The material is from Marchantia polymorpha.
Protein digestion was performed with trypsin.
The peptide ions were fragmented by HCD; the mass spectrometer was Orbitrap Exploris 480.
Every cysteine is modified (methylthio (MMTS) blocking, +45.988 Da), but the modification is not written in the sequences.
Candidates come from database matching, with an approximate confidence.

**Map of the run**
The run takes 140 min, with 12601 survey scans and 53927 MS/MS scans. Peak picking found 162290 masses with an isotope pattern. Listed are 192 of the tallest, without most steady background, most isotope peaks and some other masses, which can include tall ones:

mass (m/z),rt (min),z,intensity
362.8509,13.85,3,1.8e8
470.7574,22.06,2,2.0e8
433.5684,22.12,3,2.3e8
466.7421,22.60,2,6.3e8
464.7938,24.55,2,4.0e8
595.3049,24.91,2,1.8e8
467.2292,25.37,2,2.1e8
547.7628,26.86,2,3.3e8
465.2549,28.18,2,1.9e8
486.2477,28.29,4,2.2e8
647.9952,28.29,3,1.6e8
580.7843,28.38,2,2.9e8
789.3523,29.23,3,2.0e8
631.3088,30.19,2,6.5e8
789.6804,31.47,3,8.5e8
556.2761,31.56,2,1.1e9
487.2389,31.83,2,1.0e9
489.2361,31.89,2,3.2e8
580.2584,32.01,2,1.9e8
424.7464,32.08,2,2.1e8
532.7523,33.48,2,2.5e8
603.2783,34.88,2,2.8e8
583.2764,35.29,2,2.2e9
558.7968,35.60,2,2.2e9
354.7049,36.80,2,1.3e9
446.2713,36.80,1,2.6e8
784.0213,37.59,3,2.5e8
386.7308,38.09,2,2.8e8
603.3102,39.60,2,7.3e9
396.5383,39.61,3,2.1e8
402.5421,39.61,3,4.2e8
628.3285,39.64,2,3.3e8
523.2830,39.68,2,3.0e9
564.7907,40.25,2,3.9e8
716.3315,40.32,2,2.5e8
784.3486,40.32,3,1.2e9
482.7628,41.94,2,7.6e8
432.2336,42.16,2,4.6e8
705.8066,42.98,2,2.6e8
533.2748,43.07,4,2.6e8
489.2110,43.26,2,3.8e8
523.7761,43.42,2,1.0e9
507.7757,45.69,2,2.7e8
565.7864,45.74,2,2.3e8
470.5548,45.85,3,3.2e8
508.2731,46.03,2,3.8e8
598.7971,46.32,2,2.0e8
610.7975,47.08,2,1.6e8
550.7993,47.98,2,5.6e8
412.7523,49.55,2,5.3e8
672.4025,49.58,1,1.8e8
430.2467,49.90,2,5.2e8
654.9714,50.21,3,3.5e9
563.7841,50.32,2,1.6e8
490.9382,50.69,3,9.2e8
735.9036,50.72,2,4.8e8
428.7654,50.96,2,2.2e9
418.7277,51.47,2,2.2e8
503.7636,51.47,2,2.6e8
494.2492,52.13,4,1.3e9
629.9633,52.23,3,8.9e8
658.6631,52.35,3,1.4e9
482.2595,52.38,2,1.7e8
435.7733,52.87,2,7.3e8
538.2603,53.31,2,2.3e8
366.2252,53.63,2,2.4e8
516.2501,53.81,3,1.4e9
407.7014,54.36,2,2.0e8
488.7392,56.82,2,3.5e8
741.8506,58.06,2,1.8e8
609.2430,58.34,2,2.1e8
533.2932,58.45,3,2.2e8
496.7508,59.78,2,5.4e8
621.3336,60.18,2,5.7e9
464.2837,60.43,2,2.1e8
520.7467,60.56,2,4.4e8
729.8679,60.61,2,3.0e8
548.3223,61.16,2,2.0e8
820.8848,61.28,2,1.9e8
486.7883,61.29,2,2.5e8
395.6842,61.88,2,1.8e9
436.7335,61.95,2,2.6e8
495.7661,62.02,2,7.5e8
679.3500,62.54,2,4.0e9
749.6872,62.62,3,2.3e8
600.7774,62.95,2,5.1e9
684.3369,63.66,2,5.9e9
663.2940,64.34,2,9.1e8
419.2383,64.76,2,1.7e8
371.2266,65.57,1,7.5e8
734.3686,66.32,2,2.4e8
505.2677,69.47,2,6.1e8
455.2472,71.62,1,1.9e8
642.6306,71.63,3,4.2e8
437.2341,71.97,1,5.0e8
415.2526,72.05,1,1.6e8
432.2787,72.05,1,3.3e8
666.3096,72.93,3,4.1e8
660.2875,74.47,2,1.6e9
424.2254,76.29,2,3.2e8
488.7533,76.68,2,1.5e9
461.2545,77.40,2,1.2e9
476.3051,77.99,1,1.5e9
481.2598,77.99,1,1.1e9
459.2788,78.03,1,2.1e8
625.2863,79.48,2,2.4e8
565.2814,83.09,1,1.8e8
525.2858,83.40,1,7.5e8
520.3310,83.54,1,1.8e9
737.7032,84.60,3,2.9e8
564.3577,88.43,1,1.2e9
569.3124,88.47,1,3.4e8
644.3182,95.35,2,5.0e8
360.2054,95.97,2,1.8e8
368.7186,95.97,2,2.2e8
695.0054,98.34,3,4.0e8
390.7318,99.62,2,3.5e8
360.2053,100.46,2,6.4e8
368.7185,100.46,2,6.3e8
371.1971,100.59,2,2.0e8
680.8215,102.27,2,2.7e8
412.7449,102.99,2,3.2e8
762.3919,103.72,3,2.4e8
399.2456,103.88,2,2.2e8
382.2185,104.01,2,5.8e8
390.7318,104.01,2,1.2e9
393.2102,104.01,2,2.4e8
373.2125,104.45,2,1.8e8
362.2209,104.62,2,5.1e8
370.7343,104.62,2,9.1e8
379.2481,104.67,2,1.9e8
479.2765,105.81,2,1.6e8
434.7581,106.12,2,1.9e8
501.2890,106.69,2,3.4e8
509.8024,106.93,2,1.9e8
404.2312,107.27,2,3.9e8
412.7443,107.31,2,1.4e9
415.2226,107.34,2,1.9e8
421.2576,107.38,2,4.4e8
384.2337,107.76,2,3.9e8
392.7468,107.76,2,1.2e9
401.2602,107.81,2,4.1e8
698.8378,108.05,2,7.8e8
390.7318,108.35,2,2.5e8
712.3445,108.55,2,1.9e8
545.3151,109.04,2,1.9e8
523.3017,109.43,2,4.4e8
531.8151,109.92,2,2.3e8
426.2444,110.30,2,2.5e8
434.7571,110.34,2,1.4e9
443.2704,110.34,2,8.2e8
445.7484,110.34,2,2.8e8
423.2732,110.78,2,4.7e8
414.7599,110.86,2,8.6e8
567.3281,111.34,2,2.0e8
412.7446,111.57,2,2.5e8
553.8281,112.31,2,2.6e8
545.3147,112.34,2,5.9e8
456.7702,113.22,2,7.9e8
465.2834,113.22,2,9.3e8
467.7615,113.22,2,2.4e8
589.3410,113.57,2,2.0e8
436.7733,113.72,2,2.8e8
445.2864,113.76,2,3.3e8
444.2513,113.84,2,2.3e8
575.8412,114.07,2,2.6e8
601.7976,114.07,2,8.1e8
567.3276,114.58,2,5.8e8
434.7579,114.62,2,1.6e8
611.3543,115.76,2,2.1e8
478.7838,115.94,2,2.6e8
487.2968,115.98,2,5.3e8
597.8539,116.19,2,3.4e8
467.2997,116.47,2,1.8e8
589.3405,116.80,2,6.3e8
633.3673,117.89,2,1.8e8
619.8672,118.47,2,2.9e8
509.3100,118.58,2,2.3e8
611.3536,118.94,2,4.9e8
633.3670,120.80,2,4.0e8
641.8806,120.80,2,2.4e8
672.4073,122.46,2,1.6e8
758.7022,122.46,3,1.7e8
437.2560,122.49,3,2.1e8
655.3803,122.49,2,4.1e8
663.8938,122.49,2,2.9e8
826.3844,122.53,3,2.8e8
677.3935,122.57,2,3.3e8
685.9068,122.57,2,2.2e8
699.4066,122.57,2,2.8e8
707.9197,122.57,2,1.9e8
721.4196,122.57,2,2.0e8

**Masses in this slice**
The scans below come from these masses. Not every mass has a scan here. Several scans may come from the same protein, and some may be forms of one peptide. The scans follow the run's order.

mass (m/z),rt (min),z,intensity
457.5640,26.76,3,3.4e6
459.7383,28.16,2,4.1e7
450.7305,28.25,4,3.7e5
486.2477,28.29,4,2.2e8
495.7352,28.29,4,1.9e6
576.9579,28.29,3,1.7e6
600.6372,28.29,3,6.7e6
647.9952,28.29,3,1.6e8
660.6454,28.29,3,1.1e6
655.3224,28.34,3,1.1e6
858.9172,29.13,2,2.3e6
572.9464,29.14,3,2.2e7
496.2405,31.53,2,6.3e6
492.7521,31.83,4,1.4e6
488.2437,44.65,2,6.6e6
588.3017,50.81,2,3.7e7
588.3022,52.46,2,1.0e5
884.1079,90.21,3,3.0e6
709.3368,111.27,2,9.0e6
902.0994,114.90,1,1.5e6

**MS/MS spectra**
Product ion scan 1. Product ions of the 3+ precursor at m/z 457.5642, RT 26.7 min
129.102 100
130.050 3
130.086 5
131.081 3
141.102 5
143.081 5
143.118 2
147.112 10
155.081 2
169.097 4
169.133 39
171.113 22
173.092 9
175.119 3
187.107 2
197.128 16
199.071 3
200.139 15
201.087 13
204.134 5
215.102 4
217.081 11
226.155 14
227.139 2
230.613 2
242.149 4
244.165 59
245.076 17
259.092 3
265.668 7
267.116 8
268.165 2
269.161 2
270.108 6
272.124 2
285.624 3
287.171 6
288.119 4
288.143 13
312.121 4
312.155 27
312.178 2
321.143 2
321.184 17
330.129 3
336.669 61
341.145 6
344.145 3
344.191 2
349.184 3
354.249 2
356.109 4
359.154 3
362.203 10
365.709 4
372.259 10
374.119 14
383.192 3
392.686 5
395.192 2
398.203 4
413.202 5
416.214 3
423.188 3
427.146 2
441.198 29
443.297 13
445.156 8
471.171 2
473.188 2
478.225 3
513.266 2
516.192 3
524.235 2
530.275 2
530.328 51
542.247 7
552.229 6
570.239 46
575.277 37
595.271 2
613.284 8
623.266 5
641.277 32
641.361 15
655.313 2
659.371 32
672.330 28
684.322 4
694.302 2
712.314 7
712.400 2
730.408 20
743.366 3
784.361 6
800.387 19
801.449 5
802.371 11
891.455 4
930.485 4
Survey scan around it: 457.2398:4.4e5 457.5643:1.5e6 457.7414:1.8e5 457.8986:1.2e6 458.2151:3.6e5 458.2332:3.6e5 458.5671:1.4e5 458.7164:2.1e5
Candidate: PVDEEAAESAKPK [99%]
Labelled peaks:
ion	m/z
y1-18	129.10
y2	244.17
y5	530.33
b5	570.24
a2	169.13
b6	641.28
y6	659.37
b4	441.20
b3	312.16
y7	730.41
DE internal	245.08
y6-18^2	321.18
b2	197.13
y6-18	641.36
AK internal	200.14
y2-18	226.16
DEE internal	374.12
EA internal	201.09
y4	443.30
ES internal	217.08
y3	372.26
y1	147.11
EA-28 internal	173.09
DEEA internal	445.16
a6	613.28
y5^2	265.67
a5	542.25
b7	712.31
b5-18	552.23
SAK internal	287.17
AES-18 internal	270.11
y1-17	130.09
y8	801.45
a4	413.20
b6-18	623.27
AA internal	143.08
DEE-18 internal	356.11
AES internal	288.12
y9	930.49
y7^2	365.71
a7	684.32
VD internal	215.10
EEA-18 internal	312.12
b4-18	423.19
ESAK internal	416.21
AAES internal	359.15
ES-18 internal	199.07
EE internal	259.09
EEA internal	330.13
VDE internal	344.15
VDEE internal	473.19
VD-28 internal	187.11
EAA internal	272.12
y7-18	712.40
SAK-18 internal	269.16
y2-17	227.14
y3-18	354.25
b7-18	694.30

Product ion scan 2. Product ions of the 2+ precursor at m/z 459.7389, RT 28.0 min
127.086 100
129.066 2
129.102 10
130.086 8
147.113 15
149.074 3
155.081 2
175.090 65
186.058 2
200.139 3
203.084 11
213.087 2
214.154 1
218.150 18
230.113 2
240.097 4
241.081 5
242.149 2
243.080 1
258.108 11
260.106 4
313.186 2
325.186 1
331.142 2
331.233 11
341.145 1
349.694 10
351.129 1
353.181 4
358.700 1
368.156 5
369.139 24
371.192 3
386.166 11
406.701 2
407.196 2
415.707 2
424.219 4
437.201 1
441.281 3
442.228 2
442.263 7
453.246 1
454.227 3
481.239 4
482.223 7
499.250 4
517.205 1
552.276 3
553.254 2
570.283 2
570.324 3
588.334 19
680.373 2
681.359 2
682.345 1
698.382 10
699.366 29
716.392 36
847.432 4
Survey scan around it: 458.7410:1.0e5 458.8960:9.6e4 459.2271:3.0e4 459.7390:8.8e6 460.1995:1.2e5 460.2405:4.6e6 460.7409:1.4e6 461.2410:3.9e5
Candidate: AMQEQLAK [98%]
Labelled peaks:
ion	m/z
a2	175.09
y6	716.39
y6-17	699.37
y5	588.33
y2	218.15
y1	147.11
QEQ internal	386.17
y3	331.23
b2	203.08
QE internal	258.11
y1-18	129.10
y6-18	698.38
y6-18^2	349.69
y1-17	130.09
y4-17	442.26
QEQ-18 internal	368.16
QEQL internal	499.25
QE-18 internal	240.10
EQL-18 internal	353.18
y7	847.43
MQ internal	260.11
y7^2	424.22
y5-18	570.32
y4-18	441.28
EQL internal	371.19
y2-18	200.14
QLA internal	313.19
y7-17^2	415.71
QL internal	242.15
QE-28 internal	230.11
EQLA internal	442.23
b3	331.14
MQEQ internal	517.21
QL-28 internal	214.15
y6^2	358.70

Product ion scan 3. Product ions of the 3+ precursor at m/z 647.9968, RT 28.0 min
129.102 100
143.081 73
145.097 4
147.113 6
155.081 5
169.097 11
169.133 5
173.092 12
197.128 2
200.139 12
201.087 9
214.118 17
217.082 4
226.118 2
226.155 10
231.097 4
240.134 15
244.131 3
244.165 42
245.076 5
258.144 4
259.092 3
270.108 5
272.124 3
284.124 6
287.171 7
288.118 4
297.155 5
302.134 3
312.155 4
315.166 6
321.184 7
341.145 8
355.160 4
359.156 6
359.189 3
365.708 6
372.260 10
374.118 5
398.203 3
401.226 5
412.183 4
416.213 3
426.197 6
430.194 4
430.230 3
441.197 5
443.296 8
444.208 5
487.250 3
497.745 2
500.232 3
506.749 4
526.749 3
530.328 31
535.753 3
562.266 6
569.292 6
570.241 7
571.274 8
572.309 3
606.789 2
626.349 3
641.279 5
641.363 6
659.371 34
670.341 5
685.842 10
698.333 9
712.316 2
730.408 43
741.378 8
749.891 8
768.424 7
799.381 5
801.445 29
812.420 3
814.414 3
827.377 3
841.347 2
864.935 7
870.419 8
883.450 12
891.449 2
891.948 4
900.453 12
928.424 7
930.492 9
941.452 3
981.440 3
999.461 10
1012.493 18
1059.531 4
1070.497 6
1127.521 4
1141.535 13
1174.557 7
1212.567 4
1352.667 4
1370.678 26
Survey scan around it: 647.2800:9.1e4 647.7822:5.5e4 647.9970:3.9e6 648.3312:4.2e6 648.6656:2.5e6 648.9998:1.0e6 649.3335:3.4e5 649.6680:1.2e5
Relative to scan 1, the neutral mass is about 571.30 Da heavier. Shared peaks include scan 1's y3, y4, y5, y6, y7, y7^2, y8 and y9. Shifted by that mass: scan 1's b2 to 768.42 (b8 here), b3 to 883.45 (b9 here), b4 to 1012.49 (b10 here), b5 to 1141.54 (b11 here), b6 to 1212.57 (b12 here).
Candidate: AAATEKPVDEEAAESAKPK [99%]
Labelled peaks:
ion	m/z
y1-18	129.10
b2	143.08
y7	730.41
y2	244.17
y6	659.37
y5	530.33
y8	801.45
y13	1370.68
b10	1012.49
b3	214.12
EK-18 internal	240.13
b11	1141.54
AT internal	173.09
AK internal	200.14
y17^2	900.45
b9	883.45
y2-18	226.16
y13^2	685.84
y3	372.26
EA internal	201.09
y9	930.49
b11^2	571.27
y14-17^2	741.38
y4	443.30
y14^2	749.89
y11	1174.56
a4	287.17
y16^2	864.94
b8	768.42
PVDEE internal	570.24
y6-18^2	321.18
y6-18	641.36
y1	147.11
b4	315.17
b11-18^2	562.27
ATE-18 internal	284.12
AAES internal	359.16
b5-18	426.20
y7^2	365.71
AT-18 internal	155.08
PVDE internal	441.20
b5	444.21
y8^2	401.23
DE internal	245.08
DEE internal	374.12
AES-18 internal	270.11
PV-28 internal	169.13
PVDEEA internal	641.28
b4-18	297.16
b10^2	506.75
y10	1059.53
AES internal	288.12
PVD internal	312.16
ES internal	217.08
y13-18	1352.67
TE internal	231.10
y17-17^2	891.95
EK internal	258.14
AT-28 internal	145.10
b12	1212.57
EE internal	259.09
EAA internal	272.12
TEK internal	359.19
y15^2	814.41
a5	416.21
b6	572.31
ATE internal	302.13
ATEK internal	430.23
AAT internal	244.13
y17-18^2	891.45
PV internal	197.13
b10-18^2	497.75
b12^2	606.79
AAT-18 internal	226.12

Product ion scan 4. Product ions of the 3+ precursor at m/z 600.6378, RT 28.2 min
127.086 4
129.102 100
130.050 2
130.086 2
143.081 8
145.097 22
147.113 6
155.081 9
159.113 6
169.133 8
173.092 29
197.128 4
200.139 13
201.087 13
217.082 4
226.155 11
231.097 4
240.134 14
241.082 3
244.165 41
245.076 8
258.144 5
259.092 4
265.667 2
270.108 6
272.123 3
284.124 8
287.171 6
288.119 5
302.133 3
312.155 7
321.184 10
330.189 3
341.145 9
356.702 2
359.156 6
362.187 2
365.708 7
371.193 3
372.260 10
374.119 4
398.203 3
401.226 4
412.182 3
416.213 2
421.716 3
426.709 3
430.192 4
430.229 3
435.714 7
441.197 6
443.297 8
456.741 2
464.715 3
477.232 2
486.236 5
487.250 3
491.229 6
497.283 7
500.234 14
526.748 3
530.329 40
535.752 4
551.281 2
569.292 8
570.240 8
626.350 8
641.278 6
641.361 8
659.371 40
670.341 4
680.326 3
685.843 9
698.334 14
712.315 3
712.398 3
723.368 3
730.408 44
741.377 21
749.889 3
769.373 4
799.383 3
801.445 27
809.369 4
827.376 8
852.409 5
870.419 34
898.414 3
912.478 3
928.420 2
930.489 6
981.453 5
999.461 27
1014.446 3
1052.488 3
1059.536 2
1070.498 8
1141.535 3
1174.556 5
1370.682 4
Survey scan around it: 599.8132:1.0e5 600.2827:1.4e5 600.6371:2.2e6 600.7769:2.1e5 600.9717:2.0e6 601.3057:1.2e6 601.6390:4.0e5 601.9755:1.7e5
Against scan 3, this peptide measures about 142.08 Da lighter. The two peak together, so the shorter may have broken off the longer in the ion source. Shared peaks include that scan's y8, y8^2, y9, y10, y11, y13, y13^2 and y14^2. Shifted by that mass: that scan's b4 to 173.09 (b2 here), b5 to 302.13 (b3 here), b6 to 430.23 (b4 here), b8 to 626.35 (b6 here), b9 to 741.38 (b7 here).
Candidate: ATEKPVDEEAAESAKPK [99%]
Labelled peaks:
ion	m/z
y1-18	129.10
y7	730.41
y2	244.17
y5	530.33
y6	659.37
b8	870.42
b2	173.09
y8	801.45
b9	999.46
a2	145.10
b7	741.38
b9^2	500.23
EK-18 internal	240.13
EA internal	201.09
AK internal	200.14
y2-18	226.16
y6-18^2	321.18
y3	372.26
y13^2	685.84
b2-18	155.08
PVDEE internal	570.24
y6-18	641.36
b3-18	284.12
b6	626.35
b10	1070.50
AA internal	143.08
DE internal	245.08
y4	443.30
PV-28 internal	169.13
y7^2	365.71
b8^2	435.71
PVD internal	312.16
y1	147.11
AAES internal	359.16
y9	930.49
AES-18 internal	270.11
SAK internal	287.17
PVDEEA internal	641.28
PVDE internal	441.20
b9-18^2	491.23
AES internal	288.12
b8-18	852.41
y11	1174.56
b9-18	981.45
EK internal	258.14
PV internal	197.13
ES internal	217.08
y13	1370.68
DEE internal	374.12
b10^2	535.75
EE internal	259.09
y8^2	401.23
TE internal	231.10
b3	302.13
b4	430.23
y14^2	749.89
b7-18	723.37
y6^2	330.19
b10-18	1052.49
b10-18^2	526.75
EAA internal	272.12
b11	1141.54
b8-18^2	426.71
b7^2	371.19
EE-18 internal	241.08
y7-18	712.40
y9-18	912.48
y10	1059.54
y1-17	130.09
y7-18^2	356.70
ESAK internal	416.21
y9-18^2	456.74
b7-18^2	362.19
y5^2	265.67

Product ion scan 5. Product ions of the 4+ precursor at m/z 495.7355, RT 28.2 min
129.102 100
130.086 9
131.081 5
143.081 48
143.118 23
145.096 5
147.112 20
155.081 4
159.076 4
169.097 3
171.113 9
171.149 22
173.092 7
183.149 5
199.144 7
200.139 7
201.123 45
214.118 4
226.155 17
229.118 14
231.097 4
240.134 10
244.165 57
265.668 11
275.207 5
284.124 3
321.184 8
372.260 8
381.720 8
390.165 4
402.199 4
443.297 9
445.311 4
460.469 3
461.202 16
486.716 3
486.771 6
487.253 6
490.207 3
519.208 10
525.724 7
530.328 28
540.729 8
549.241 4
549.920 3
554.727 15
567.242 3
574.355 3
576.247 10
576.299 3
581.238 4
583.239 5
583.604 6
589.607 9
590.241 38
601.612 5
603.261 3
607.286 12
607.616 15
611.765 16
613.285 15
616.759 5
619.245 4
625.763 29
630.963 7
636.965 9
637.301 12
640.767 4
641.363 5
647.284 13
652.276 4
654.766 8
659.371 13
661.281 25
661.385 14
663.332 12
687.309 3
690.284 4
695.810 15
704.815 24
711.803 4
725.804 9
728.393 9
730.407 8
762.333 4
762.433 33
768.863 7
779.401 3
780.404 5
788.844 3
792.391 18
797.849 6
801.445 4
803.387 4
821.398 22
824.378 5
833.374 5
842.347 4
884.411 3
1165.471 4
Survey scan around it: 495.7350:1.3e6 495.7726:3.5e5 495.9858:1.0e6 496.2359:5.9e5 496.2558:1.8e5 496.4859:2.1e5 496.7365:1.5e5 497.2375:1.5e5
Against scan 3, this peptide measures about 37.94 Da heavier. The peaks in common include that scan's y1, y2, y3, y4, y5, y6, y7 and y8. Shifted by that mass, divided by the ion's charge: scan 3's b10^2 to 525.72, b11^2 to 590.24, b12^2 to 625.76, y13^2 to 704.82, y14^2 to 768.86.
Candidate: AAATEKPVDEEAAESAKPK + a calcium ion in place of two protons (+37.947 Da) (site open) [90%]
Labelled peaks:
ion	m/z
y1-18	129.10
y2	244.17
b2	143.08
b11^2	590.24
b12^2	625.76
y5	530.33
b13^2	661.28
y13^2	704.82
y1	147.11
y2-18	226.16
y17^3	613.29
y13-18^2	695.81
y12-18^2	647.28
y6	659.37
y18^3 isotope	637.30
y5^2	265.67
y16^3	589.61
y1-17	130.09
b14^2	725.80
y4	443.30
y18^3	636.97
y3	372.26
y6-18^2	321.18
y10-17^2	540.73
y7	730.41
AT internal	173.09
b10^2	525.72
AK internal	200.14
y14^2	768.86
y15-18^2	824.38
y6-18	641.36
SA-28 internal	131.08
b12-18^2	616.76
AT-28 internal	145.10
SA internal	159.08
b3	214.12
TE internal	231.10
b11-18^2	581.24
AT-18 internal	155.08
b13-18^2	652.28
y10^2	549.24
y8	801.45

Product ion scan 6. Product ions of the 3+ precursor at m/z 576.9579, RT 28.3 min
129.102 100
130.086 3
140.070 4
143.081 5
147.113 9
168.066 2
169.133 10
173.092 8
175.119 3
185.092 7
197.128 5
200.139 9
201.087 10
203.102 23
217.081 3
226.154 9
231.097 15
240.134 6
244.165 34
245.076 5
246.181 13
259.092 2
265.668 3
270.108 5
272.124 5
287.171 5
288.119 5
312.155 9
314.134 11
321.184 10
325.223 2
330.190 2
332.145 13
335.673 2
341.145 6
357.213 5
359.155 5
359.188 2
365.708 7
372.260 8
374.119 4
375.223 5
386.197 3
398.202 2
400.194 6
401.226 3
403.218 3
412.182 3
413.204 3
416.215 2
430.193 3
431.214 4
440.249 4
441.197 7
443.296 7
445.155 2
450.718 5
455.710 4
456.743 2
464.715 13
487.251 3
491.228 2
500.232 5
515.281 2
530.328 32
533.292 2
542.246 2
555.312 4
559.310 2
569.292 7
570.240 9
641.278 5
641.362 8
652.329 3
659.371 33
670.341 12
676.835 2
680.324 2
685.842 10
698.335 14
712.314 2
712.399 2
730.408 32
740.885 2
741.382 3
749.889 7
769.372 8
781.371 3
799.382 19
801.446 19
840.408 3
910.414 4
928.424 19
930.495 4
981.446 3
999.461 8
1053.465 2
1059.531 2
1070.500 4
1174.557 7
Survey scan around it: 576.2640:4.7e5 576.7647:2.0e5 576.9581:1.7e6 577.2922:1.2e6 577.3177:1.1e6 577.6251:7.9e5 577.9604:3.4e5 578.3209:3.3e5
Against scan 4, the neutral mass is about 71.04 Da lighter. The two peak together, so the shorter may have broken off the longer in the ion source. The peaks in common include scan 4's y7^2, y8, y8^2, y9, y10, y11, y13^2 and y14^2. Moved by the same mass, divided by the ion's charge: that scan's b3 to 231.10 (b2 here), b4 to 359.19 (b3 here), b6 to 555.31 (b5 here), b7 to 670.34 (b6 here), b7^2 to 335.67 (b6^2 here).
Candidate: TEKPVDEEAAESAKPK [99%]
Labelled peaks:
ion	m/z
y1-18	129.10
y2	244.17
y6	659.37
y5	530.33
y7	730.41
a2	203.10
y8	801.45
b8	928.42
b7	799.38
b2	231.10
b8^2	464.72
b6	670.34
y6-18^2	321.18
PV-28 internal	169.13
y13^2	685.84
EA internal	201.09
AK internal	200.14
PVDEE internal	570.24
y2-18	226.15
PVD internal	312.16
y1	147.11
y3	372.26
y6-18	641.36
b9	999.46
EA-28 internal	173.09
y14^2	749.89
y11	1174.56
PVDE internal	441.20
y7^2	365.71
y4	443.30
b7^2	400.19
PVDEEA internal	641.28
AA internal	143.08
DE internal	245.08
PV internal	197.13
b9^2	500.23
AES-18 internal	270.11
AES internal	288.12
AAES internal	359.16
SAK internal	287.17
EAA internal	272.12
y9	930.50
b5	555.31
b10	1070.50
DEE internal	374.12
b8-18^2	455.71
b8-18	910.41
KPVD internal	440.25
y8^2	401.23
y5^2	265.67
ES internal	217.08
y14-17^2	741.38
b7-18	781.37
y1-17	130.09
b9-18	981.45
b6-18	652.33
y13-18^2	676.84
y7-18	712.40
y10	1059.53
EE internal	259.09
ESAK internal	416.22
b3	359.19
KPV internal	325.22
y9-18^2	456.74
y6^2	330.19
y14-18^2	740.89
DEEA internal	445.16
b6^2	335.67
b9-18^2	491.23
b10-17	1053.47

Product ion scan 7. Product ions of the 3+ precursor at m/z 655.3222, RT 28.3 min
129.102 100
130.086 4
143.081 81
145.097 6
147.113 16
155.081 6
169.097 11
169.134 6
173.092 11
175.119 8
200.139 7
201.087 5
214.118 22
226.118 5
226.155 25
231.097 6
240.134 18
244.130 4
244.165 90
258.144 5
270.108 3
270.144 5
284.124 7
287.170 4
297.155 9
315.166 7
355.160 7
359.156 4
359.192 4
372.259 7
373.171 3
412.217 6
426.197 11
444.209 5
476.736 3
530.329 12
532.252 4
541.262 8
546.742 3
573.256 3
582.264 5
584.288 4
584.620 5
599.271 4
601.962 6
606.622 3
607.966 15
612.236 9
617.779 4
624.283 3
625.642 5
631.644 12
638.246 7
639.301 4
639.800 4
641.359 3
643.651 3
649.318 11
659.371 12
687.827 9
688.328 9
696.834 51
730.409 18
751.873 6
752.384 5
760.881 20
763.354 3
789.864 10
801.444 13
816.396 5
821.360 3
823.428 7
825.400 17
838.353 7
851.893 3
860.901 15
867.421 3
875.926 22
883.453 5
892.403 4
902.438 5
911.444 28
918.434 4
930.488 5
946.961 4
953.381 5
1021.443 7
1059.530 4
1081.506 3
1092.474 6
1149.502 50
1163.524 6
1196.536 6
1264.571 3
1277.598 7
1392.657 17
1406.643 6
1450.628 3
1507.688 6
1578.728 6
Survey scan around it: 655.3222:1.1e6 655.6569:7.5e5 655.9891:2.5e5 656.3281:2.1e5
Against scan 3, the neutral mass is about 21.98 Da heavier. Recurring here: scan 3's b9, y1, y2, y3, y5, y6, y7 and y8. Shifted by that mass, divided by the ion's charge: scan 3's b11 to 1163.52, b11^2 to 582.26, b12^2 to 617.78, y10 to 1081.51, y11 to 1196.54.
Candidate: AAATEKPVDEEAAESAKPK with a sodium ion in place of a proton (+21.982 Da) (unlocalised) [90%]
Labelled peaks:
ion	m/z
y1-18	129.10
y2	244.17
b2	143.08
y13^2	696.83
y17^2	911.44
y2-18	226.16
y16^2	875.93
b3	214.12
y14^2	760.88
EK-18 internal	240.13
y7	730.41
y13	1392.66
y15^2	825.40
y1	147.11
y17^3	607.97
b17^2	860.90
y8	801.44
y6	659.37
y18^3	631.64
y5	530.33
parent-18^3	649.32
b5-18	426.20
AT internal	173.09
b4-18	297.16
y13-18^2 isotope	688.33
y13-18^2	687.83
y10^2	541.26
b4	315.17
AK internal	200.14
y3	372.26
y12-18	1277.60
y14-18^2	751.87
TE internal	231.10
y11	1196.54
b11	1163.52
AT-28 internal	145.10
AT-18 internal	155.08
b11^2	582.26
b5	444.21
y15-18^2	816.40
AE internal	201.09
AAT-18 internal	226.12
y17-18^2	902.44
y16^3 isotope	584.62
EK internal	258.14
b9	883.45
y18^2	946.96
a4	287.17
y16^3	584.29
AAES internal	359.16
b12^2	617.78
TEK internal	359.19
AAT internal	244.13
y10-18^2	532.25
y1-17	130.09
y12-17^2	639.80
y12-18^2	639.30
b17-18^2	851.89
y10	1081.51
y6-18	641.36
AATE internal	373.17
b11-18^2	573.26
y9^2	476.74

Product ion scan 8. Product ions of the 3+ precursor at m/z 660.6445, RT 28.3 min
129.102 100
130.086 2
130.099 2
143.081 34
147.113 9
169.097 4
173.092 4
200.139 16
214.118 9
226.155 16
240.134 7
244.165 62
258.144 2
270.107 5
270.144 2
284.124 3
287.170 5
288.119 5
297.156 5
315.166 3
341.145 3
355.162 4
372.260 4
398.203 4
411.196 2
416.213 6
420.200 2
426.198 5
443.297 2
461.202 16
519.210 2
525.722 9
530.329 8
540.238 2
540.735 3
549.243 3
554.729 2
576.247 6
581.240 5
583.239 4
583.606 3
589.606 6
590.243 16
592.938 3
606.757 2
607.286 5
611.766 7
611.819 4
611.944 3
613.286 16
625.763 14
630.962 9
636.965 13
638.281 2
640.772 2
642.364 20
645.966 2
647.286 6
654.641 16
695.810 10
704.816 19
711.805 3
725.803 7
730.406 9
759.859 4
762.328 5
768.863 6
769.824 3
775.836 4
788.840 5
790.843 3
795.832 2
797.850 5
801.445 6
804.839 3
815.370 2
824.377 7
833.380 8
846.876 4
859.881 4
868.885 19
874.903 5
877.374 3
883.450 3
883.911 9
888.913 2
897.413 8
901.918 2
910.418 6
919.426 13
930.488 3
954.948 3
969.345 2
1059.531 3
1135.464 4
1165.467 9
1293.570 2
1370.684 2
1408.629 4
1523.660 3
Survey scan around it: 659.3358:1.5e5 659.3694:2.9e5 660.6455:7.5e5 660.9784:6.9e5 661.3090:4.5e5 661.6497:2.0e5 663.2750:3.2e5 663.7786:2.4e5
Same neutral mass as scan 5, in a different charge state and at about the same time. Shared peaks include that scan's y7, y8, y10^2, y13^2, y14^2, y16^3, y17^3 and y18^3.
Candidate: AAATEKPVDEEAAESAKPK, carrying a calcium ion in place of two protons (+37.947 Da) at an undetermined site [90%]
Labelled peaks:
ion	m/z
y1-18	129.10
y2	244.17
b2	143.08
b17^2	868.89
y13^2	704.82
y17^3	613.29
AK internal	200.14
parent-18^3	654.64
y2-18	226.16
b11^2	590.24
b12^2	625.76
y18^3	636.97
y17^2	919.43
y13-18^2	695.81
y1	147.11
b10^2	525.72
y16^2	883.91
b3	214.12
y7	730.41
y5	530.33
y15^2	833.38
y15-18^2	824.38
b14^2	725.80
EK-18 internal	240.13
y17-18^2	910.42
y8	801.45
y12-18^2	647.29
y14^2	768.86
y16^3	589.61
ESAK internal	416.21
AES-18 internal	270.11
y16-18^2	874.90
AES internal	288.12
a4	287.17
b11-18^2	581.24
b4-18	297.16
b5-18	426.20
y3	372.26
y14-18^2	759.86
b17-18^2	859.88
y13	1408.63
AT internal	173.09
b16^2	804.84
y10^2	549.24
y9	930.49
b9	883.45
b4	315.17
y18^2	954.95
y10-17^2	540.74
y10-18^2	540.24
EK internal	258.14
y1-17	130.09
y11^2	606.76
b16-18^2	795.83
y12-18	1293.57
y4	443.30

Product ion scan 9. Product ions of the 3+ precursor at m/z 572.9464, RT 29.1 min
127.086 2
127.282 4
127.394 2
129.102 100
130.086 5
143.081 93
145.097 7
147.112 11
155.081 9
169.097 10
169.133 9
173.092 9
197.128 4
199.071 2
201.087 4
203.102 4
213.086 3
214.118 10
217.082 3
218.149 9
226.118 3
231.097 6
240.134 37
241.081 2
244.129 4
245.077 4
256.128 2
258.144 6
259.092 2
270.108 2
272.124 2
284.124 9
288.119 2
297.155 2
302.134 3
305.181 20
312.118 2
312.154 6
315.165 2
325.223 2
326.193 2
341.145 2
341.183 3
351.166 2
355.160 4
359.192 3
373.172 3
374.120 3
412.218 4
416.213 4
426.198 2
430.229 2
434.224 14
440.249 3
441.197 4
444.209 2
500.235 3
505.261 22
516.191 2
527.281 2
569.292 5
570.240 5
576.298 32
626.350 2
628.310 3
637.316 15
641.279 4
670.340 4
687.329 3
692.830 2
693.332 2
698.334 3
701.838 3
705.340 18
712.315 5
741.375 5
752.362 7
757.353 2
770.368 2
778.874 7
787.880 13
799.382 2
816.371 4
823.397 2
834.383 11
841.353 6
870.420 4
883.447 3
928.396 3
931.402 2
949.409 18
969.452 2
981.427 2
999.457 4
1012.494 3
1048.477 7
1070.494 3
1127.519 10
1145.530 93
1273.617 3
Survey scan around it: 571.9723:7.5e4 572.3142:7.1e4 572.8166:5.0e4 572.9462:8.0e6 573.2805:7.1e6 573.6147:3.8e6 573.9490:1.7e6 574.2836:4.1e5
Compared with scan 3, this peptide measures about 225.15 Da lighter. Shared peaks include that scan's b2, b3, b4, b5, b9, b10 and y1. Moved by the same mass: that scan's y4 to 218.15 (y2 here), y5 to 305.18 (y3 here), y6 to 434.22 (y4 here), y7 to 505.26 (y5 here), y8 to 576.30 (y6 here).
Candidate: AAATEKPVDEEAAESAK [99%]
Labelled peaks:
ion	m/z
y1-18	129.10
y11	1145.53
b2	143.08
EK-18 internal	240.13
y6	576.30
y5	505.26
y3	305.18
y9	949.41
y7	705.34
y12^2	637.32
y4	434.22
y15^2	787.88
y8	834.38
y1	147.11
b3	214.12
y11-18	1127.52
ATE-18 internal	284.12
AT-18 internal	155.08
AT internal	173.09
y2	218.15
PV-28 internal	169.13
y14^2	752.36
y10	1048.48
y15-18^2	778.87
AT-28 internal	145.10
PVD internal	312.15
EK internal	258.14
TE internal	231.10
PVDEE internal	570.24
y1-17	130.09
y4-18	416.21
y8-18	816.37
DE internal	245.08
TE-28 internal	203.10
PVDEEA internal	641.28
PVDE internal	441.20
EA internal	201.09
PV internal	197.13
y5-18^2	244.13
TEK internal	359.19
b10	1012.49
y12-18^2	628.31
y7-18	687.33
y12	1273.62
TE-18 internal	213.09
TEK-18 internal	341.18
ES internal	217.08
DEE internal	374.12
b9	883.45
y13^2	701.84
KPVD internal	440.25
AATE internal	373.17
ATE internal	302.13
AES-18 internal	270.11
b4-18	297.16
y9-18	931.40
y16^2	823.40
b4	315.17
EAA internal	272.12
EE-18 internal	241.08
AES internal	288.12
b5-18	426.20
y13-18^2 isotope	693.33
EE internal	259.09
b5	444.21
KPV internal	325.22
ATEK internal	430.23
ES-18 internal	199.07
y13-18^2	692.83

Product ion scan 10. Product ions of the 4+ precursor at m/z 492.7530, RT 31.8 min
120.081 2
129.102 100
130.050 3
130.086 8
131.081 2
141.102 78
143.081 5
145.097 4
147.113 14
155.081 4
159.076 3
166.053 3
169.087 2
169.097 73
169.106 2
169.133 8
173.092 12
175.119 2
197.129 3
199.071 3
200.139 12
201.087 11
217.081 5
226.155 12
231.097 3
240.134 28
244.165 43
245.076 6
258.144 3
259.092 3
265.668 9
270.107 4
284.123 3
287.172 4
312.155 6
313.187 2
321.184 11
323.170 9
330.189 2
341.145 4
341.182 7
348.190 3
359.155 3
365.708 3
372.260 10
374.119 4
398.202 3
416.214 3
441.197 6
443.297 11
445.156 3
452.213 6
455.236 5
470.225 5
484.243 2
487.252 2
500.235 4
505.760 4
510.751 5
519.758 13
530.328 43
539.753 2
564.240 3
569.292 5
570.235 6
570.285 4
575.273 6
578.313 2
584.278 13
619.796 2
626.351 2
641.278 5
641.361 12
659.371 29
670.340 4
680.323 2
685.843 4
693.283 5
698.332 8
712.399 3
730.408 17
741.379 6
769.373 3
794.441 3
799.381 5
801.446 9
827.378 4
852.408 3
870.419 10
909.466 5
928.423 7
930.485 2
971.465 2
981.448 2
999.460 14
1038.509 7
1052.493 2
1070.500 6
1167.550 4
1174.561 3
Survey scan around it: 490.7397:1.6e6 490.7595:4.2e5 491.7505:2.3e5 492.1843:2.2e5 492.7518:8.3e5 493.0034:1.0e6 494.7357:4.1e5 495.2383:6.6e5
Compared with scan 3, this peptide measures about 26.01 Da heavier. The peaks in common include scan 3's y5, y6, y7, y7^2, y8, y9, y11 and y13^2. Moved by the same mass: that scan's b2 to 169.10, b3 to 240.13, b4 to 341.18, b5 to 470.23, b8 to 794.44.
Candidate: (+26)-AAATEKPVDEEAAESAKPK [80%]
Labelled peaks:
ion	m/z
y1-18	129.10
a2	141.10
b2	169.10
y2	244.17
y5	530.33
y6	659.37
b3	240.13
y7	730.41
y1	147.11
b10^2	519.76
b11^2	584.28
AK internal	200.14
y2-18	226.16
y6-18	641.36
AT internal	173.09
EA internal	201.09
y6-18^2	321.18
y4	443.30
y3	372.26
y5^2	265.67
y8	801.45
b4-18	323.17
PV-28 internal	169.13
y1-17	130.09
b4	341.18
b10	1038.51
b11-18^2	575.27
b5-18	452.21
y14-17^2	741.38
PVD internal	312.16
PVDE internal	441.20
DE internal	245.08
b9	909.47
b5	470.23
AA internal	143.08
b9^2	455.24
ES internal	217.08
PVDEEA internal	641.28
b10-18^2	510.75
SAK internal	287.17
b11	1167.55
DEE internal	374.12
AT-28 internal	145.10
y13^2	685.84
AT-18 internal	155.08
EE internal	259.09
ES-18 internal	199.07
DEEA internal	445.16
y7^2	365.71
PV internal	197.13
y7-18	712.40
AAES internal	359.16
y11	1174.56
b8	794.44
EK internal	258.14
SA internal	159.08
b7^2	348.19
TE internal	231.10
ESAK internal	416.21
SA-28 internal	131.08
b12^2	619.80
y6^2	330.19
a4	313.19
y9	930.49

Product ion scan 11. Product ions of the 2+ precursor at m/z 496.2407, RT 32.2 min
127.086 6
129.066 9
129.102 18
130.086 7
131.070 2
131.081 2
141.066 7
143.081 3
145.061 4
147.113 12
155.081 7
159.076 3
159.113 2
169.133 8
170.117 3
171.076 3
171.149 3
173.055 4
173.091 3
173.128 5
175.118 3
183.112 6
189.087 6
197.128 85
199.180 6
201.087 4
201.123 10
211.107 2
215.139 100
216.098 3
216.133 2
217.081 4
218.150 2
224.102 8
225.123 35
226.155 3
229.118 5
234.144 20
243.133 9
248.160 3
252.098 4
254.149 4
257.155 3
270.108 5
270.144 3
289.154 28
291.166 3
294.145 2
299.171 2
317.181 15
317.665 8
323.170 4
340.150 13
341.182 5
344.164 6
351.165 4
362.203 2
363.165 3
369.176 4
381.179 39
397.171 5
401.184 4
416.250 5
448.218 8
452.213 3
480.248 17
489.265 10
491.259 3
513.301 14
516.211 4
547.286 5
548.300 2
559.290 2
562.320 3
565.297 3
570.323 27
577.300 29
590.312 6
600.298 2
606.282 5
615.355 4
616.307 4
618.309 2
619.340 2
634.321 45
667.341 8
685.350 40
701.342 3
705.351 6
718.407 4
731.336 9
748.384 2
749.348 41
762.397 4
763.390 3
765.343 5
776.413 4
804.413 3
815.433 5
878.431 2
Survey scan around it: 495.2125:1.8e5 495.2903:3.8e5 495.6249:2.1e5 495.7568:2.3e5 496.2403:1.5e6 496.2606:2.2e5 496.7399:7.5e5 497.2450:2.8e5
Candidate: ELDGPVM(ox)SK [99%]
Labelled peaks:
ion	m/z
a2	215.14
PV internal	197.13
y6	634.32
y7	749.35
y7-64	685.35
y3	381.18
b2-18	225.12
y5	577.30
y5^2	289.15
y6-64	570.32
y2	234.14
y1-18	129.10
y4	480.25
y3-64	317.18
y5-64	513.30
b3-18	340.15
y1	147.11
LD-28 internal	201.12
b2	243.13
y7-18	731.34
PV-28 internal	169.13
y6^2	317.67
y1-17	130.09
GP internal	155.08
GP-28 internal	127.09
PVM(ox) internal	344.16
b4-18	397.17
LD internal	229.12
y4-64	416.25
DGP internal	270.11
DG-28 internal	145.06
DG internal	173.06
GPVM(ox) internal	401.18
DGPV internal	369.18
GPV internal	254.15
y6-18	616.31
y3-18	363.17
y5-64^2	257.16
y2-18	216.13
y5-18	559.29

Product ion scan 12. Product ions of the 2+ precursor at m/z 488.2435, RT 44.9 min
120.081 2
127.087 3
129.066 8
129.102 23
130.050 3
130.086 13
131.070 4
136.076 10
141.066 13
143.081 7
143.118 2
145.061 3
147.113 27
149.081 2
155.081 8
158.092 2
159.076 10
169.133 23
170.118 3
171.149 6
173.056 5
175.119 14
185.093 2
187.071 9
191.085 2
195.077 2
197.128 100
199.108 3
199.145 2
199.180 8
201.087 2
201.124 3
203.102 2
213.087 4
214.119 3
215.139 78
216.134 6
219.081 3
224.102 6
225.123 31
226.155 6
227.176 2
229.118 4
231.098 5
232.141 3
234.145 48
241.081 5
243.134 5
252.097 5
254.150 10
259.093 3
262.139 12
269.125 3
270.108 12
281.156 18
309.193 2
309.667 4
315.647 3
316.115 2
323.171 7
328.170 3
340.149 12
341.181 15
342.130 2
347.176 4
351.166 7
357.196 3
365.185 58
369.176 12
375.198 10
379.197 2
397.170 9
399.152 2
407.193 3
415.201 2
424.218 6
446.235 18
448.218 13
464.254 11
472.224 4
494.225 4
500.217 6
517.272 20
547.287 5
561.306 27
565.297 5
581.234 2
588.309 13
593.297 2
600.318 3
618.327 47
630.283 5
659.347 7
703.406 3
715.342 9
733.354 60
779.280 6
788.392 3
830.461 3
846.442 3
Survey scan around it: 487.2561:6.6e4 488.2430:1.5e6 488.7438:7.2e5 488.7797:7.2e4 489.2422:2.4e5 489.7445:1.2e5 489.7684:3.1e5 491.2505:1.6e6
Compared with scan 11, the neutral mass is about 15.99 Da lighter. The peaks in common include that scan's b2, y1 and y2. Shifted by that mass, divided by the ion's charge: that scan's y3 to 365.19, y4 to 464.25, y5 to 561.31, y5^2 to 281.16, y6 to 618.33.
Candidate: ELDGPVMSK [99%]
Labelled peaks:
ion	m/z
PV internal	197.13
a2	215.14
y7	733.35
y3	365.19
y2	234.15
y6	618.33
b2-18	225.12
y5	561.31
y1	147.11
PV-28 internal	169.13
y1-18	129.10
y5^2	281.16
y1-17	130.09
b3-18	340.15
DGP internal	270.11
DGPV internal	369.18
y4	464.25
GPV internal	254.15
y7-18	715.34
b4-18	397.17
GP internal	155.08
y2-18	216.13
DG internal	173.06
b2	243.13
b5-18	494.23
y6^2	309.67
LD internal	229.12
y3-18	347.18
GP-28 internal	127.09
LD-28 internal	201.12
PVM internal	328.17
y8	846.44
DG-28 internal	145.06
y6-18	600.32
MS internal	219.08
MS-28 internal	191.09
b6-18	593.30
PVMS internal	415.20

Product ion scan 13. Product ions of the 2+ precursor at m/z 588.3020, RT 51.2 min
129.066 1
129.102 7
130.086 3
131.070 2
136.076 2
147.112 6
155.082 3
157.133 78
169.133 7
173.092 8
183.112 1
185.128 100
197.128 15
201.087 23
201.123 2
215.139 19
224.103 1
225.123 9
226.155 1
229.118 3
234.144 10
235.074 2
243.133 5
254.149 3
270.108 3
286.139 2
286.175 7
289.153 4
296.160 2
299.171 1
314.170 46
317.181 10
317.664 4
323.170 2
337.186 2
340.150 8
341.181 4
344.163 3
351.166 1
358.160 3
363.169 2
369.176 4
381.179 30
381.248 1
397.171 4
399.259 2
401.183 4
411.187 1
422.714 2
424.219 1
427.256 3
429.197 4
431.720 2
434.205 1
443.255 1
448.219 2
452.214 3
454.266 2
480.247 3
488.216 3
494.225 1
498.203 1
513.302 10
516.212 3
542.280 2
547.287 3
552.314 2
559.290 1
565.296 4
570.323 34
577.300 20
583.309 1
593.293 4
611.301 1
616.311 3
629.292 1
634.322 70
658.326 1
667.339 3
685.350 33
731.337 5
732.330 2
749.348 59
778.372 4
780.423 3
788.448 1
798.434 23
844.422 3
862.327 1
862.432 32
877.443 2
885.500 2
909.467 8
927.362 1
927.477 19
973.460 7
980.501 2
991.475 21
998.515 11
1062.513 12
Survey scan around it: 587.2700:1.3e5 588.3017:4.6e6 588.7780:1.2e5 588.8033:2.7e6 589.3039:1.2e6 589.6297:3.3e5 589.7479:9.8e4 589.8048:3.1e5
Against scan 11, this peptide measures about 184.12 Da heavier. Recurring here: scan 11's y2, y3, y4, y5, y5^2, y6, y6^2 and y7. Shifted by that mass: scan 11's b2 to 427.26 (b4 here).
Candidate: LAELDGPVM(ox)SK [99%]
Labelled peaks:
ion	m/z
b2	185.13
a2	157.13
y6	634.32
y7	749.35
b3	314.17
y6-64	570.32
y7-64	685.35
y8	862.43
y3	381.18
AE internal	201.09
y8-64	798.43
y9	991.48
y5	577.30
y9-64	927.48
EL-28 internal	215.14
PV internal	197.13
y10	1062.51
y10-64	998.52
y3-64	317.18
y5-64	513.30
y2	234.14
EL-18 internal	225.12
AE-28 internal	173.09
ELD-18 internal	340.15
y9-18	973.46
y1-18	129.10
a3	286.18
PV-28 internal	169.13
y1	147.11
EL internal	243.13
y7-18	731.34
y5^2	289.15
DGPV internal	369.18
GPVM(ox) internal	401.18
y6^2	317.66
AELD internal	429.20
y4	480.25
ELD internal	358.16
GP internal	155.08
PVM(ox) internal	344.16
b4	427.26
y8-18	844.42
y6-18	616.31
GPV internal	254.15
y1-17	130.09
DGP internal	270.11
LD internal	229.12
y3-18	363.17
y8-18^2	422.71
y8^2	431.72
a4	399.26
M(ox)S internal	235.07
LDG internal	286.14
b3-18	296.16
LD-28 internal	201.12
b5	542.28
y5-18	559.29

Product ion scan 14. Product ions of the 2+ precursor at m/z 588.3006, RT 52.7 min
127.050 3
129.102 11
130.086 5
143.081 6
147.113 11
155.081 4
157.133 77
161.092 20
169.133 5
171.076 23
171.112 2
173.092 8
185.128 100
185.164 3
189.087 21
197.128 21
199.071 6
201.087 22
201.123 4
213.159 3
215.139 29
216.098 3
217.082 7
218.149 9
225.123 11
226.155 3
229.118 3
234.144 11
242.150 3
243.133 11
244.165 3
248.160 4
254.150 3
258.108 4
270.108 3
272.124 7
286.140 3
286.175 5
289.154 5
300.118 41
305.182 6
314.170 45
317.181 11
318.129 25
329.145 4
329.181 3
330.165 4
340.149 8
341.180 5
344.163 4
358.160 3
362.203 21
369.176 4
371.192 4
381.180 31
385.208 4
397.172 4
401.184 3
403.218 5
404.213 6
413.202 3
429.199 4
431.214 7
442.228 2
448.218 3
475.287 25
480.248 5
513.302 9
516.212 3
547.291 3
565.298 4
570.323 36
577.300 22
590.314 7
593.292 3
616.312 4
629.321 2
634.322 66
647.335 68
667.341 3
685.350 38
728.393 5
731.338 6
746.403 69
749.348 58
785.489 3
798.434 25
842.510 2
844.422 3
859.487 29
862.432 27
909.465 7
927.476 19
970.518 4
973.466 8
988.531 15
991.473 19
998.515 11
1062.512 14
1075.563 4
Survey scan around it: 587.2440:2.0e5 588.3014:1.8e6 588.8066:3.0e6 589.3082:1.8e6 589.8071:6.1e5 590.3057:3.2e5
Same precursor as scan 13, but 2 min later. The peaks in common include scan 13's y4, y5, y5^2, y6, y7, y8, y9 and y10.
Candidate: LAELDGPVM(ox)SK [99%]
Labelled peaks:
ion	m/z
b2	185.13
a2	157.13
y6	634.32
y7	749.35
b3	314.17
y7-64	685.35
y6-64	570.32
y3	381.18
y8	862.43
y8-64	798.43
y5	577.30
y9-64	927.48
y9	991.47
y10	1062.51
y1	147.11
y1-18	129.10
y2	234.14
y10-64	998.52
y3-64	317.18
y5-64	513.30
y9-18	973.47
ELD-18 internal	340.15
y7-18	731.34
a3	286.18
y4	480.25
y5^2	289.15
y1-17	130.09
DGPV internal	369.18
y6-18	616.31
PVM(ox) internal	344.16
AELD internal	429.20
DGP internal	270.11
GPV internal	254.15
GPVM(ox) internal	401.18
y8-18	844.42
ELD internal	358.16
LDG internal	286.14

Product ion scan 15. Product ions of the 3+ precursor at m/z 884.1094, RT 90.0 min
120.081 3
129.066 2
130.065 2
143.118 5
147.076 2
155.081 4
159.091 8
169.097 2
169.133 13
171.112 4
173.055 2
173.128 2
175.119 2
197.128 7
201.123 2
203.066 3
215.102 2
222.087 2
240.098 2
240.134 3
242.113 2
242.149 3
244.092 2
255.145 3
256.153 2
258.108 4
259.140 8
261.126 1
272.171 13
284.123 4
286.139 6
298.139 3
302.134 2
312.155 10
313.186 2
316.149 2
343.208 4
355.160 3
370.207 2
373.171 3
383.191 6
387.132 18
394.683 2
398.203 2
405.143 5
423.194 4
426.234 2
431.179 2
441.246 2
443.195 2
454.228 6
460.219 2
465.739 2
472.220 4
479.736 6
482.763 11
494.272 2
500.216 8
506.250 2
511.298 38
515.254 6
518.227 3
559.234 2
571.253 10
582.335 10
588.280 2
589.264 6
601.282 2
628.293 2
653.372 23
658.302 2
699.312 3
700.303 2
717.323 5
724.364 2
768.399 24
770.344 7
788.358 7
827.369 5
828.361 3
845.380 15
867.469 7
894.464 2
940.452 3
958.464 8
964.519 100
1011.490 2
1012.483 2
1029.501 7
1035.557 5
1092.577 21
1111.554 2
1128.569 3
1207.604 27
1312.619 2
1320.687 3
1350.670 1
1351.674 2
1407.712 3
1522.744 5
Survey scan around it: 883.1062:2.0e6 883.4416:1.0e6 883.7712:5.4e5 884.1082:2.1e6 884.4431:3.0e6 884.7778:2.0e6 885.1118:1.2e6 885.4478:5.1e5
Candidate: EQM(ox)LAQAGIAVDSIDGAPVDAAPAAPR [99%]
Labelled peaks:
ion	m/z
y10	964.52
y5	511.30
y13	1207.60
y8	768.40
y7	653.37
y12	1092.58
b3-18	387.13
b8	845.38
y2	272.17
PV-28 internal	169.13
y10^2	482.76
PVD internal	312.16
y6	582.34
b5-18	571.25
b9	958.46
b4-18	500.22
y9	867.47
b10	1029.50
PV internal	197.13
b7-18	770.34
b7	788.36
AVD internal	286.14
b5	589.26
b4-64	454.23
APVD internal	383.19
b8-18	827.37
b6	717.32
y11	1035.56
b3	405.14
y16	1522.74
GI-28 internal	143.12
GI internal	171.11
b2	258.11
VDS-18 internal	284.12
y3	343.21
DAAP internal	355.16
b9-18	940.45
y2-17	255.15
DS internal	203.07
y15	1407.71
AVDS internal	373.17
b4	518.23
y14	1320.69
b8-17	828.36
DSI-18 internal	298.14
b11	1128.57
b6-18	699.31
AAP internal	240.13
AGI internal	242.15
AP internal	169.10
DSID internal	431.18
y5-17	494.27
LAQ internal	313.19
y1	175.12
QAGI internal	370.21
SI-28 internal	173.13
b2-18	240.10
DSI internal	316.15
b10-17	1012.48
VDS internal	302.13
y5^2	256.15
b10-18	1011.49
y19-18^2	894.46
SI internal	201.12
QM(ox)LA internal	460.22
b7-64	724.36
DGA internal	244.09
VD internal	215.10
DG internal	173.06
b13-18	1312.62
AG internal	129.07
M(ox)L internal	261.13

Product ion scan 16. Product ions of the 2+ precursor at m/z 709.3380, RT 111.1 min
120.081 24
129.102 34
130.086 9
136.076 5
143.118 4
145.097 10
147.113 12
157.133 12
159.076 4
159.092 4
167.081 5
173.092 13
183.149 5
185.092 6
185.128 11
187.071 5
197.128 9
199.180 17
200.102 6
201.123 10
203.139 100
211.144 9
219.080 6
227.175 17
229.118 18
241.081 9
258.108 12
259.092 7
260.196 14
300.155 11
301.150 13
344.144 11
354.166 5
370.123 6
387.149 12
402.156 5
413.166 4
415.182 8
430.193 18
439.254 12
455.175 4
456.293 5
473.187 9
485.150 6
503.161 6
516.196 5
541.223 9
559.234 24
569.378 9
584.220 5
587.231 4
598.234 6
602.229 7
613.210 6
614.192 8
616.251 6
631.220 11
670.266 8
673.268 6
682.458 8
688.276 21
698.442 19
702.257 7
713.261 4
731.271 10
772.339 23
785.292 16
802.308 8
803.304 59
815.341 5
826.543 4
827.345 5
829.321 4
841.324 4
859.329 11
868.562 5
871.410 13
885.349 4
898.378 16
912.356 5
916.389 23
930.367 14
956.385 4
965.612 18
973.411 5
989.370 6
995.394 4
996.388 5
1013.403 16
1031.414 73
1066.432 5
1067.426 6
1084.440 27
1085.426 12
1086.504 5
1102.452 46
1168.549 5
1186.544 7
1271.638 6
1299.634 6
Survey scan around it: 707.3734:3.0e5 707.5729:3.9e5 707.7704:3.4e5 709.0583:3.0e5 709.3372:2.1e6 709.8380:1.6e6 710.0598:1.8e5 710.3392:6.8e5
Candidate: TAQEEEDLDALLA [99%]
Labelled peaks:
ion	m/z
y2	203.14
b9	1031.41
b7	803.30
b10	1102.45
b10-18	1084.44
b5	559.23
b8	916.39
b6	688.28
DL internal	229.12
b4	430.19
LL-28 internal	199.18
LL internal	227.18
b9-18	1013.40
b8-18	898.38
b7-18	785.29
b3	301.15
b2	173.09
QE internal	258.11
b10-17	1085.43
QEE internal	387.15
DLD internal	344.14
LDA internal	300.16
y2-18	185.13
a2	145.10
DL-28 internal	201.12
b5-18	541.22
EE-18 internal	241.08
EDLD internal	473.19
DLDA internal	415.18
b6-18	670.27
EE internal	259.09
AQ internal	200.10
EEED internal	503.16
DA internal	187.07
QEEE internal	516.20
DA-28 internal	159.08
b4-17	413.17

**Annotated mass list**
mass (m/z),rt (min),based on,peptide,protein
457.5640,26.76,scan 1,PVDEEAAESAKPK,Eukaryotic translation initiation factor 5B (A0A176VVP8)
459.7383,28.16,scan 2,AMQEQLAK,Eukaryotic translation initiation factor 5B (A0A176VVP8)
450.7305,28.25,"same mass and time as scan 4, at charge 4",ATEKPVDEEAAESAKPK,Eukaryotic translation initiation factor 5B (A0A176VVP8)
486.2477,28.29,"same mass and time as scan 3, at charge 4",AAATEKPVDEEAAESAKPK,Eukaryotic translation initiation factor 5B (A0A176VVP8)
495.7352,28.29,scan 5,AAATEKPVDEEAAESAKPK with a calcium ion in place of two protons (+37.947 Da); the site is not settled,Eukaryotic translation initiation factor 5B (A0A176VVP8)
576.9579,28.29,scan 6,TEKPVDEEAAESAKPK,Eukaryotic translation initiation factor 5B (A0A176VVP8)
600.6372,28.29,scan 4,ATEKPVDEEAAESAKPK,Eukaryotic translation initiation factor 5B (A0A176VVP8)
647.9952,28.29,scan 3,AAATEKPVDEEAAESAKPK,Eukaryotic translation initiation factor 5B (A0A176VVP8)
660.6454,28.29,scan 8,"AAATEKPVDEEAAESAKPK, carrying a calcium ion in place of two protons (+37.947 Da) at an undetermined site",Eukaryotic translation initiation factor 5B (A0A176VVP8)
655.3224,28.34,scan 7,AAATEKPVDEEAAESAKPK with a sodium ion in place of a proton (+21.982 Da); the site is not settled,Eukaryotic translation initiation factor 5B (A0A176VVP8)
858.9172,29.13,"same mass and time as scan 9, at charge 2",AAATEKPVDEEAAESAK,Eukaryotic translation initiation factor 5B (A0A176VVP8)
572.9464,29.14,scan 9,AAATEKPVDEEAAESAK,Eukaryotic translation initiation factor 5B (A0A176VVP8)
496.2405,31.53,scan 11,ELDGPVM(ox)SK,Eukaryotic translation initiation factor 5B (A0A176VVP8)
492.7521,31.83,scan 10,(+26)-AAATEKPVDEEAAESAKPK (uncertain),"Eukaryotic translation initiation factor 5B (A0A176VVP8), if the peptide is right"
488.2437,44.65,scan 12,ELDGPVMSK,Eukaryotic translation initiation factor 5B (A0A176VVP8)
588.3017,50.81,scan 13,LAELDGPVM(ox)SK,Eukaryotic translation initiation factor 5B (A0A176VVP8)
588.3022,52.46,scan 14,LAELDGPVM(ox)SK,Eukaryotic translation initiation factor 5B (A0A176VVP8)
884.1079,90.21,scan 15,EQM(ox)LAQAGIAVDSIDGAPVDAAPAAPR,Eukaryotic translation initiation factor 5B (A0A176VVP8)
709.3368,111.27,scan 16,TAQEEEDLDALLA,Eukaryotic translation initiation factor 5B (A0A176VVP8)
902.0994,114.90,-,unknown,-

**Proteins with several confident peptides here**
- Scans 1, 2, 3, 4, 5, 6, 7, 8, 9, 11, 12, 13, 14, 15 and 16: 10 peptides of Eukaryotic translation initiation factor 5B (AXG93_4242s1090, A0A176VVP8). These scans cover residues 504-525, 585-603, 621-628 and 702-728 of its 1601 residues. Scan 10 may belong here too.